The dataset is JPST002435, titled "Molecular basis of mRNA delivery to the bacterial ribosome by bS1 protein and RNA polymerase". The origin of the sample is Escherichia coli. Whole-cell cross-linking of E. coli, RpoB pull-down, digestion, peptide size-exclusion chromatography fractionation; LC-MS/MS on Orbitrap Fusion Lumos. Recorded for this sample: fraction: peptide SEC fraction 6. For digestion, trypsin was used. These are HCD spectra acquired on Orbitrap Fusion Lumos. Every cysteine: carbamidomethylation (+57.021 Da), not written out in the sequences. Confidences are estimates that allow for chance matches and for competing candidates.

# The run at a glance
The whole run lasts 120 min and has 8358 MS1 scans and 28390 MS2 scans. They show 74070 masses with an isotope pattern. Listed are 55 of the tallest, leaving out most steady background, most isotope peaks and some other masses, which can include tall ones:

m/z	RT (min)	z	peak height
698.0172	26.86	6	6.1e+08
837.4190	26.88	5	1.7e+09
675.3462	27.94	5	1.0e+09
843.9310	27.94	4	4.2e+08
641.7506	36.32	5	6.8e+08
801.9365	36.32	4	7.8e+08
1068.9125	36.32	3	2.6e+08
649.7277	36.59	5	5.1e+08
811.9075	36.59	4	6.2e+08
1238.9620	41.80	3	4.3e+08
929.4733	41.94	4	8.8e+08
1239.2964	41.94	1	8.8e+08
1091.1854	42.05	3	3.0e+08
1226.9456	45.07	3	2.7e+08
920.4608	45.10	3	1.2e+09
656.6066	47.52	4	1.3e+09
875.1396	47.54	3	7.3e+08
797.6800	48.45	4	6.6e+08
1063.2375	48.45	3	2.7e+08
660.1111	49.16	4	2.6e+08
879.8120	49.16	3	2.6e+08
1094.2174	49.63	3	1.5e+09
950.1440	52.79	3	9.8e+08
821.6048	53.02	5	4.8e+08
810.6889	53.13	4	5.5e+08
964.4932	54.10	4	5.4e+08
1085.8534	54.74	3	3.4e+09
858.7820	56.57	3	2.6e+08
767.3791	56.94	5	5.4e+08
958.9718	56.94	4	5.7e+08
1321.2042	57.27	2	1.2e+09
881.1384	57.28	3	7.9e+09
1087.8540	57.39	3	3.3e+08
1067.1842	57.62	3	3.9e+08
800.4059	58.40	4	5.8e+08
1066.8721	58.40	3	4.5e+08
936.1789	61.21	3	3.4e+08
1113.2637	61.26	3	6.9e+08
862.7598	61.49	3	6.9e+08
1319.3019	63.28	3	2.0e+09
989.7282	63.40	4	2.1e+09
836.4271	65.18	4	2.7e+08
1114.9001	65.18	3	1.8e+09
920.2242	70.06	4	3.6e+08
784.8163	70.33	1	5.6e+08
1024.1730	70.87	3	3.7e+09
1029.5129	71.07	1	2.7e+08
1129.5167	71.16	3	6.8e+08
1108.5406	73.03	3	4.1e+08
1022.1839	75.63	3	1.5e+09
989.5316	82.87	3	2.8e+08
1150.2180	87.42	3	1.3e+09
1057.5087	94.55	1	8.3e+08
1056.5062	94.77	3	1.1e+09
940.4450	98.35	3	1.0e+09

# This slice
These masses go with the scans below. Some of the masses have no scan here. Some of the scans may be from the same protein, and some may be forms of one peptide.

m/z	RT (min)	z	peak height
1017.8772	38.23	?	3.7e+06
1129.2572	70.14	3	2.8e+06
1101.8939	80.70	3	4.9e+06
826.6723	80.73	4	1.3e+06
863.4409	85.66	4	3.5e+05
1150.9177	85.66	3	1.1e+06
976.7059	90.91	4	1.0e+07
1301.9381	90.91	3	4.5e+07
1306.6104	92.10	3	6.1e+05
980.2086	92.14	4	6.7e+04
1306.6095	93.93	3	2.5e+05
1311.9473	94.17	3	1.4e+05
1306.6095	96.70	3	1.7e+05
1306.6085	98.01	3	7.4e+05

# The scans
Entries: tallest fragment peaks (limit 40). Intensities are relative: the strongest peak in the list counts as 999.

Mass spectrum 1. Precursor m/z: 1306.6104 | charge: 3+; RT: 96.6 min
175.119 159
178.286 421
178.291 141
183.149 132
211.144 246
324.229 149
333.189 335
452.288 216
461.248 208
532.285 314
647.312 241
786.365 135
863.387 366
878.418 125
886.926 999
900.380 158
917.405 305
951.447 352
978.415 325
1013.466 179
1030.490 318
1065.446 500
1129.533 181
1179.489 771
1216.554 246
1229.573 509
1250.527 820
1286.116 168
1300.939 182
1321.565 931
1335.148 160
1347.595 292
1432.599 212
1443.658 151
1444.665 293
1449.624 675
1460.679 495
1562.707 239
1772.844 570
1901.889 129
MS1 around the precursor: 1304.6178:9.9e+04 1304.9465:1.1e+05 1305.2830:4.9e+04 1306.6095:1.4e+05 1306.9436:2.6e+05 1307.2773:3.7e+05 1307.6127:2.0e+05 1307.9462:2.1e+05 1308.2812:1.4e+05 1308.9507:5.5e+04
Top candidate: LSNDELNMLGEMIGE(+14.02)QDIEPLLQAANSDSEDAQSAR (confidence 80%) / LSNDELNMLGEMIGEQD(+14.02)IEPLLQAANSDSEDAQSAR (confidence 5%)
Protein: RNA polymerase-associated protein RapA (rapA, P60241)
Peak labels, taking the likeliest candidate: 175.119 y1, 183.149 PL-CO internal, 211.144 PL internal, 324.229 PLL internal, 333.189 y3, 452.288 PLLQ internal, 461.248 y4, 532.285 y5, 647.312 y6, 786.365 b7, 863.387 y8, 878.418 y17-NH3^2+, 886.926 y17^2+, 900.380 b8-NH3, 917.405 b8, 951.447 y18^2+, 978.415 y9, 1013.466 b9-NH3, 1030.490 b9, 1065.446 y10, 1129.533 y21^2+, 1179.489 y11, 1216.554 b11, 1229.573 y23^2+, 1250.527 y12, 1286.116 y24^2+, 1300.939 p-NH3^3+, 1321.565 y13, 1347.595 b12, 1432.599 y14-NH3, 1443.658 b13-NH3, 1444.665 y27^2+, 1449.624 y14, 1460.679 b13, 1562.707 y15, 1772.844 y17, 1901.889 y18

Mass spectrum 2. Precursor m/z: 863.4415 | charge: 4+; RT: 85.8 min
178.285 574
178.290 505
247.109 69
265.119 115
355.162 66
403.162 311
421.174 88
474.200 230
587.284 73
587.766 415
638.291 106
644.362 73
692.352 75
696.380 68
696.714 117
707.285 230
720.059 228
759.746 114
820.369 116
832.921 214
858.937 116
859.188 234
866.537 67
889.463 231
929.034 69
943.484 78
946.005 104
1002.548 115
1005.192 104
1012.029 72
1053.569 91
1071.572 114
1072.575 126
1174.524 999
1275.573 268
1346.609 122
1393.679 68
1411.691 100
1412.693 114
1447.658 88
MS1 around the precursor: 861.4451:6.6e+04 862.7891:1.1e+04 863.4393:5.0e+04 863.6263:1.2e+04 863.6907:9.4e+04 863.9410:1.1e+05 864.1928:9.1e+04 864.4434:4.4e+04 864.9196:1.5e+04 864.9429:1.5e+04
Top candidate: EYQAIEQLAEHVPGVLLLTATPEQLGMESHF (confidence 90%)
Protein: RNA polymerase-associated protein RapA (rapA, P60241)
Peak labels: 265.119 a2, 355.162 PEQ internal, 403.162 b3-H2O, 421.174 b3, 474.200 b4-H2O, 587.284 b5-H2O, 587.766 y10^2+, 638.291 y11^2+, 707.285 y6, 820.369 y7, 832.921 b15^2+, 858.937 p-H2O^4+, 859.188 p-NH3^4+, 889.463 b16^2+, 946.005 b17^2+, 1002.548 b18^2+, 1174.524 y10, 1275.573 y11, 1346.609 y12, 1393.679 b12-H2O, 1411.691 b12, 1412.693 b12 M+1, 1447.658 y13

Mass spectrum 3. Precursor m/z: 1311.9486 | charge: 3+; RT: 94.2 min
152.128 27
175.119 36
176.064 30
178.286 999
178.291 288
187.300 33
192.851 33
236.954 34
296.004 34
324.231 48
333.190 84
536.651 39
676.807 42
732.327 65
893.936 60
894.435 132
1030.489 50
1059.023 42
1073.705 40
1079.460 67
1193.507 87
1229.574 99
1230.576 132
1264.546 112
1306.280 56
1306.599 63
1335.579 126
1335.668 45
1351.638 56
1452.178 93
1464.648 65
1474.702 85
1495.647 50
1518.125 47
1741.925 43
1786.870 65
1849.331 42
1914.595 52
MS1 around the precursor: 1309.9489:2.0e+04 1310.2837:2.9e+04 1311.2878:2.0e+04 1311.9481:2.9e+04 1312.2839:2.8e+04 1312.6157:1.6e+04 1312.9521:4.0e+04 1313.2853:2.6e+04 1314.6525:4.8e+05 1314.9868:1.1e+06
Top candidate: unidentified

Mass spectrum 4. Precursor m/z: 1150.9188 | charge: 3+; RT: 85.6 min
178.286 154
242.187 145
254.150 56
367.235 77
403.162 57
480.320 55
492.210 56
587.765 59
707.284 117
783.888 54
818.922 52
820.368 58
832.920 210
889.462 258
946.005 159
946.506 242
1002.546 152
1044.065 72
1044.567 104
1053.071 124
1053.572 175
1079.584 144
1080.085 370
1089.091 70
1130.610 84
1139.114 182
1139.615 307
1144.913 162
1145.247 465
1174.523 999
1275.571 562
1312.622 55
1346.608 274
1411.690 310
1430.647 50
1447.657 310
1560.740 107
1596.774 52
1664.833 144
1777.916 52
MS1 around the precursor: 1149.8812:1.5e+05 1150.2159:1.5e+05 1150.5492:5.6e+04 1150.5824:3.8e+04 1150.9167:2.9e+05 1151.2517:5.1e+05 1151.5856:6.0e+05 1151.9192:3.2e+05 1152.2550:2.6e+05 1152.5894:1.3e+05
The same neutral mass as scan 2, at another charge and at about the same time. Recurring here: that scan's b18^2+, y6, y7, y10, y10^2+, y11, y12 and y13.
Top candidate: EYQAIEQLAEHVPGVLLLTATPEQLGMESHF (confidence 90%)
Protein: RNA polymerase-associated protein RapA (rapA, P60241)
Peak labels: 254.150 VPG internal, 367.235 PGVL internal, 403.162 b3-H2O, 480.320 PGVLL internal, 492.210 b4, 587.765 y10^2+, 707.284 y6, 820.368 y7, 832.920 b15^2+, 889.462 b16^2+, 946.005 b17^2+, 946.506 b17^2+ M+1, 1002.546 b18^2+, 1044.065 b19-H2O^2+, 1044.567 b19-NH3^2+, 1053.071 b19^2+, 1053.572 b19^2+ M+1, 1079.584 b20-H2O^2+, 1080.085 b20-NH3^2+, 1130.610 b21-NH3^2+, 1139.114 b21^2+, 1139.615 b21^2+ M+1, 1144.913 p-H2O^3+, 1145.247 p-NH3^3+, 1174.523 y10, 1275.571 y11, 1312.622 b11, 1346.608 y12, 1411.690 b12, 1447.657 y13, 1560.740 y14, 1664.833 b15, 1777.916 b16

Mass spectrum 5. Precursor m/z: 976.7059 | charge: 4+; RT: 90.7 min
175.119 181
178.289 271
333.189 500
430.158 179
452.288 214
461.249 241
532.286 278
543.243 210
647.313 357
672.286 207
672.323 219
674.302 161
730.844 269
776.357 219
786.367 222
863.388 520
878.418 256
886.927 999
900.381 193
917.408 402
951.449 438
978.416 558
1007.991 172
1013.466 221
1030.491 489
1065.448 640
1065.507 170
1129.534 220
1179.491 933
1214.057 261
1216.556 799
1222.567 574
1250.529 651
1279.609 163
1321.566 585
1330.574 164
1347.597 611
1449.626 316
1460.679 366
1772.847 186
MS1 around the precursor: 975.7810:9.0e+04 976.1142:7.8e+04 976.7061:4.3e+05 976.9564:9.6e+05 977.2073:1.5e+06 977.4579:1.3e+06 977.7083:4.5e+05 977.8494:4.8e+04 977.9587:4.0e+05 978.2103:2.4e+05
Top candidate: LSNDELNMLGEMIGEQDIEPLLQAANSDSEDAQSAR (confidence 99%)
Protein: RNA polymerase-associated protein RapA (rapA, P60241)
Peak labels: 175.119 y1, 333.189 y3, 430.158 GEQD internal, 452.288 PLLQ internal, 461.249 y4, 532.286 y5, 647.313 y6, 672.323 b6, 776.357 y7, 786.367 b7, 863.388 y8, 878.418 y17-NH3^2+, 886.927 y17^2+, 900.381 b8-NH3, 917.408 b8, 951.449 y18^2+, 978.416 y9, 1007.991 y19^2+, 1013.466 b9-NH3, 1030.491 b9, 1065.448 y10, 1065.507 y20^2+, 1129.534 y21^2+, 1179.491 y11, 1214.057 y23-NH3^2+, 1216.556 b11, 1222.567 y23^2+, 1250.529 y12, 1321.566 y13, 1330.574 b12-NH3, 1347.597 b12, 1449.626 y14, 1460.679 b13, 1772.847 y17

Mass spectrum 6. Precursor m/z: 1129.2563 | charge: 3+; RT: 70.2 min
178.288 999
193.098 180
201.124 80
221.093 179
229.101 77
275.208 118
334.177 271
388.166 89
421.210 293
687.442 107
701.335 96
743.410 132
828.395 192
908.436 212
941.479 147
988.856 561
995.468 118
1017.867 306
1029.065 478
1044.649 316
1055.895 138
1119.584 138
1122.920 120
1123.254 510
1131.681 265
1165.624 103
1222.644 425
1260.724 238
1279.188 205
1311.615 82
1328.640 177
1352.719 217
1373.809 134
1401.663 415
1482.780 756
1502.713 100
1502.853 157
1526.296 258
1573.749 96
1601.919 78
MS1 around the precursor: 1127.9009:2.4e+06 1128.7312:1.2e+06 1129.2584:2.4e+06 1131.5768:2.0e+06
Top candidate: QAIEQLAEHVPGVLLLTATPEQLGMESHFAR (confidence 60%)
Protein: RNA polymerase-associated protein RapA (rapA, P60241), if the peptide is right
Peak labels: 701.335 y12^2+, 743.410 b14^2+, 1119.584 b10, 1123.254 p-H2O^3+, 1401.663 y12, 1502.713 y13, 1573.749 y14

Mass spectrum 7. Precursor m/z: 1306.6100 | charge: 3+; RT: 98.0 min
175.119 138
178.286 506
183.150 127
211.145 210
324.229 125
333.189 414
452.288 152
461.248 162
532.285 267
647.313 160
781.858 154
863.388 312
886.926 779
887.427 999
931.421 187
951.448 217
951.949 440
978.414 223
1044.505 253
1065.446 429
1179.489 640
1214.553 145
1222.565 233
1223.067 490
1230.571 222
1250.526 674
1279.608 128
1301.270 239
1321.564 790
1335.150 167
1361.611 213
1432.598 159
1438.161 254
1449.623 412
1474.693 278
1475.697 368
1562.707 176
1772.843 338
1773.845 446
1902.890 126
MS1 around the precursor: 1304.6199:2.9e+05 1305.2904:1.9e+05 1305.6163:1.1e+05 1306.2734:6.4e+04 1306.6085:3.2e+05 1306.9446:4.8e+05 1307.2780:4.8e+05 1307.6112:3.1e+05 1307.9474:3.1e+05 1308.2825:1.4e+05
Compared with scan 5, this peptide measures about 14.01 Da heavier. The peaks in common include that scan's y11, y12, y13, y14, y17, y17^2+, y18^2+ and y23^2+. Moved by the same mass: scan 5's b8 to 931.421, b9 to 1044.505, b11 to 1230.571, b12 to 1361.611, b13 to 1474.693.
Top candidate: LSNDE(+14.02)LNMLGEMIGEQDIEPLLQAANSDSEDAQSAR (confidence 55%) / LSND(+14.02)ELNMLGEMIGEQDIEPLLQAANSDSEDAQSAR (confidence 25%)
Protein: RNA polymerase-associated protein RapA (rapA, P60241), if the peptide is right
Peak labels, taking the likeliest candidate: 175.119 y1, 183.150 PL-CO internal, 211.145 PL internal, 324.229 PLL internal, 333.189 y3, 452.288 PLLQ internal, 461.248 y4, 532.285 y5, 647.313 y6, 781.858 y15^2+, 863.388 y8, 886.926 y17^2+, 887.427 y17^2+ M+1, 931.421 b8, 951.448 y18^2+, 951.949 y18^2+ M+1, 978.414 y9, 1044.505 b9, 1065.446 y10, 1179.489 y11, 1222.565 y23^2+, 1223.067 y23^2+ M+1, 1230.571 b11, 1250.526 y12, 1321.564 y13, 1361.611 b12, 1432.598 y14-NH3, 1449.623 y14, 1474.693 b13, 1475.697 b13 M+1, 1562.707 y15, 1772.843 y17, 1773.845 y17 M+1

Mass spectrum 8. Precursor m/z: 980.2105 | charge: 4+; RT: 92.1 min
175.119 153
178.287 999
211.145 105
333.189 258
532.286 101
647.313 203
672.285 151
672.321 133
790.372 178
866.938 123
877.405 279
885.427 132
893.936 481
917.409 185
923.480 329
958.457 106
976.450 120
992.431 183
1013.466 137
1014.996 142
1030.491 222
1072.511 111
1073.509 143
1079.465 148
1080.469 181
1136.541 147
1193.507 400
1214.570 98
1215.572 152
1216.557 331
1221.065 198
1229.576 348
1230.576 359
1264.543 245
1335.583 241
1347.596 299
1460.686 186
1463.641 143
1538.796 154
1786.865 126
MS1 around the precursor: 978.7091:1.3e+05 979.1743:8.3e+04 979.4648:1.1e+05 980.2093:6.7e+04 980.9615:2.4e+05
Against scan 5, this peptide measures about 14.02 Da heavier. Shared peaks include scan 5's b9, b11, b12, b13, y1, y3, y5 and y6. Moved by the same mass: that scan's y7 to 790.372, y8 to 877.405, y9 to 992.431, y10 to 1079.465, y11 to 1193.507.
Top candidate: LSNDELNMLGEMIGEQDIEPLLQAANSDSE(+14.02)DAQSAR (confidence 90%)
Protein: RNA polymerase-associated protein RapA (rapA, P60241)
Peak labels: 175.119 y1, 211.145 PL internal, 333.189 y3, 532.286 y5, 647.313 y6, 672.321 b6, 790.372 y7, 877.405 y8, 885.427 y17-NH3^2+, 893.936 y17^2+, 917.409 b8, 958.457 y18^2+, 992.431 y9, 1013.466 b9-NH3, 1014.996 y19^2+, 1030.491 b9, 1072.511 y20^2+, 1079.465 y10, 1080.469 y10 M+1, 1136.541 y21^2+, 1193.507 y11, 1216.557 b11, 1221.065 y23-NH3^2+, 1229.576 y23^2+, 1264.543 y12, 1335.583 y13, 1347.596 b12, 1460.686 b13, 1463.641 y14, 1786.865 y17

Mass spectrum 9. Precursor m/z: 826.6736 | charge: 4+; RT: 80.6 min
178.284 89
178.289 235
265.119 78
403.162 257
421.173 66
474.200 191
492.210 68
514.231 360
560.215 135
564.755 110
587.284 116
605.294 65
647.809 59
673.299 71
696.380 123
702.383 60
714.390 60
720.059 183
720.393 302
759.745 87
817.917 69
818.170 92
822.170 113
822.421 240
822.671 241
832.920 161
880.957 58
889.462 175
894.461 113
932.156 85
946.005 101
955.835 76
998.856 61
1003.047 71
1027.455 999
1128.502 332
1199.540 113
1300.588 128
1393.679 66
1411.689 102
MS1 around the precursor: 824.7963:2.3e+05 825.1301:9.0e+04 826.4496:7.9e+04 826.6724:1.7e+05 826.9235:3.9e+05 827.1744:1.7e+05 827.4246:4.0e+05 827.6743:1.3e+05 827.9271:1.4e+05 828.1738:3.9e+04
Relative to scan 4, this peptide measures about 147.07 Da lighter. Shared peaks include scan 4's b4, b12, b15^2+, b16^2+ and b17^2+. Shifted by that mass, divided by the ion's charge: that scan's y6 to 560.215 (y5 here), y7 to 673.299 (y6 here), y10 to 1027.455 (y9 here), y10^2+ to 514.231 (y9^2+ here), y11 to 1128.502 (y10 here).
Top candidate: EYQAIEQLAEHVPGVLLLTATPEQLGMESH (confidence 90%)
Protein: RNA polymerase-associated protein RapA (rapA, P60241)
Peak labels: 265.119 a2, 403.162 b3-H2O, 421.173 b3, 474.200 b4-H2O, 492.210 b4, 514.231 y9^2+, 560.215 y5, 564.755 y10^2+, 587.284 b5-H2O, 605.294 b5, 647.809 b11-H2O^2+, 673.299 y6, 822.170 p-H2O^4+, 822.421 p-NH3^4+, 822.671 p-NH3^4+ M+1, 832.920 b15^2+, 880.957 b16-NH3^2+, 889.462 b16^2+, 946.005 b17^2+, 1027.455 y9, 1128.502 y10, 1199.540 y11, 1300.588 y12, 1393.679 b12-H2O, 1411.689 b12

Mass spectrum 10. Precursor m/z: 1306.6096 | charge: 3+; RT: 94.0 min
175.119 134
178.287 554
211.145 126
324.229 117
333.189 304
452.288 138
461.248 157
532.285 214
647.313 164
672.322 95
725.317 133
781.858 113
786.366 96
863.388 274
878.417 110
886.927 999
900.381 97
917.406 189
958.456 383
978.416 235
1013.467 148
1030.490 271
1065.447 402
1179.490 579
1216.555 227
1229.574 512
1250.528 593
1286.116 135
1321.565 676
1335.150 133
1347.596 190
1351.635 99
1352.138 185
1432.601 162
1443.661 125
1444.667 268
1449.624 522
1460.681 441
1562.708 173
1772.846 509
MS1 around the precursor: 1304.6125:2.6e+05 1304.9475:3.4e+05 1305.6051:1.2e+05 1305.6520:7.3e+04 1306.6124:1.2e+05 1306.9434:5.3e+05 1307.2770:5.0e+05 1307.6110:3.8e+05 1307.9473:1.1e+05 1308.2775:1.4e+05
Same neutral mass as scan 8, at another charge, but 2 min later. A modification may sit on another residue here, which would move the fragments between the two sites. The peaks in common include that scan's b12, b13, y1, y3, y5, y6, y18^2+ and y23^2+.
Top candidate: LSNDELNMLGEMIGEQDIE(+14.02)PLLQAANSDSEDAQSAR (confidence 60%) / LSNDELNMLGEMIGE(+14.02)QDIEPLLQAANSDSEDAQSAR (confidence 20%) / LSNDELNMLGEMIGEQD(+14.02)IEPLLQAANSDSEDAQSAR (confidence 10%)
Protein: RNA polymerase-associated protein RapA (rapA, P60241)
Peak labels, taking the likeliest candidate: 175.119 y1, 211.145 PL internal, 324.229 PLL internal, 333.189 y3, 452.288 PLLQ internal, 461.248 y4, 532.285 y5, 647.313 y6, 672.322 b6, 725.317 y14^2+, 781.858 y15^2+, 786.366 b7, 863.388 y8, 878.417 y17-NH3^2+, 886.927 y17^2+, 900.381 b8-NH3, 917.406 b8, 958.456 y18^2+, 978.416 y9, 1013.467 b9-NH3, 1030.490 b9, 1065.447 y10, 1179.490 y11, 1216.555 b11, 1229.574 y23^2+, 1250.528 y12, 1286.116 y24^2+, 1321.565 y13, 1347.596 b12, 1351.635 y25^2+, 1352.138 y25^2+ M+1, 1432.601 y14-NH3, 1443.661 b13-NH3, 1444.667 y27^2+, 1449.624 y14, 1460.681 b13, 1562.708 y15, 1772.846 y17

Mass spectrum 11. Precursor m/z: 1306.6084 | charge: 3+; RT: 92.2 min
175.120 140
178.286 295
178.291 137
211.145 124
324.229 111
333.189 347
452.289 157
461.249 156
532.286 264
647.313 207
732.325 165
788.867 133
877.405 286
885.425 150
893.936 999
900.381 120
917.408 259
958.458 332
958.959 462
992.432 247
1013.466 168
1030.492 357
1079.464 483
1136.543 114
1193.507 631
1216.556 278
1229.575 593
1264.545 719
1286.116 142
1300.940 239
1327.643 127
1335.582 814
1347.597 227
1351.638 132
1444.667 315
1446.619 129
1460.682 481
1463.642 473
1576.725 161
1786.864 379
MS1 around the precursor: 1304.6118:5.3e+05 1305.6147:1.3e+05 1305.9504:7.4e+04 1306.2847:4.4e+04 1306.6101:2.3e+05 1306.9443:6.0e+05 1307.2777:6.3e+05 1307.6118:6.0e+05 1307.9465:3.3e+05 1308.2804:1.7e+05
Same neutral mass as scan 8, in a different charge state and at about the same time. Recurring here: scan 8's y12, y13, y14, y17, y17^2+, y18^2+, y21^2+ and y23^2+.
Top candidate: LSNDELNMLGEMIGEQDIEPLLQAANSDSE(+14.02)DAQSAR (confidence 85%)
Protein: RNA polymerase-associated protein RapA (rapA, P60241)
Peak labels: 175.120 y1, 211.145 PL internal, 324.229 PLL internal, 333.189 y3, 452.289 PLLQ internal, 461.249 y4, 532.286 y5, 647.313 y6, 732.325 y14^2+, 788.867 y15^2+, 877.405 y8, 885.425 y17-NH3^2+, 893.936 y17^2+, 900.381 b8-NH3, 917.408 b8, 958.458 y18^2+, 958.959 y18^2+ M+1, 992.432 y9, 1013.466 b9-NH3, 1030.492 b9, 1079.464 y10, 1136.543 y21^2+, 1193.507 y11, 1216.556 b11, 1229.575 y23^2+, 1264.545 y12, 1286.116 y24^2+, 1300.940 p-NH3^3+, 1335.582 y13, 1347.597 b12, 1351.638 y25^2+, 1444.667 y27^2+, 1446.619 y14-NH3, 1460.682 b13, 1463.642 y14, 1576.725 y15, 1786.864 y17

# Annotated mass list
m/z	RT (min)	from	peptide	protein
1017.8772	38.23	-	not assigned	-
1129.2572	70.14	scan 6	QAIEQLAEHVPGVLLLTATPEQLGMESHFAR (uncertain)	rapA, if the peptide is right
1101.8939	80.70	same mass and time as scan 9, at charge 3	EYQAIEQLAEHVPGVLLLTATPEQLGMESH	rapA
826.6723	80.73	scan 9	EYQAIEQLAEHVPGVLLLTATPEQLGMESH	rapA
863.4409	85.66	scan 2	EYQAIEQLAEHVPGVLLLTATPEQLGMESHF	rapA
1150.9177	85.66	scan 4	EYQAIEQLAEHVPGVLLLTATPEQLGMESHF	rapA
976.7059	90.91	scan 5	LSNDELNMLGEMIGEQDIEPLLQAANSDSEDAQSAR	rapA
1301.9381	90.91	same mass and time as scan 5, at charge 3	LSNDELNMLGEMIGEQDIEPLLQAANSDSEDAQSAR	rapA
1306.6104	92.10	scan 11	LSNDELNMLGEMIGEQDIEPLLQAANSDSE(+14.02)DAQSAR	rapA
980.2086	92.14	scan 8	LSNDELNMLGEMIGEQDIEPLLQAANSDSE(+14.02)DAQSAR	rapA
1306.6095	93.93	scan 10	LSNDELNMLGEMIGEQDIE(+14.02)PLLQAANSDSEDAQSAR (site uncertain)	rapA
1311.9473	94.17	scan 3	not assigned	-
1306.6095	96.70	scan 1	LSNDELNMLGEMIGE(+14.02)QDIEPLLQAANSDSEDAQSAR (site uncertain)	rapA
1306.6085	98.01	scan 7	LSNDE(+14.02)LNMLGEMIGEQDIEPLLQAANSDSEDAQSAR (uncertain)	rapA, if the peptide is right

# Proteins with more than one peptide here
- Scans 1, 2, 4, 5, 8, 9, 10 and 11: 3 peptides of RNA polymerase-associated protein RapA (rapA, P60241). These scans cover residues 295-325 and 365-400 of its 968 residues. Scans 6 and 7 may belong here too.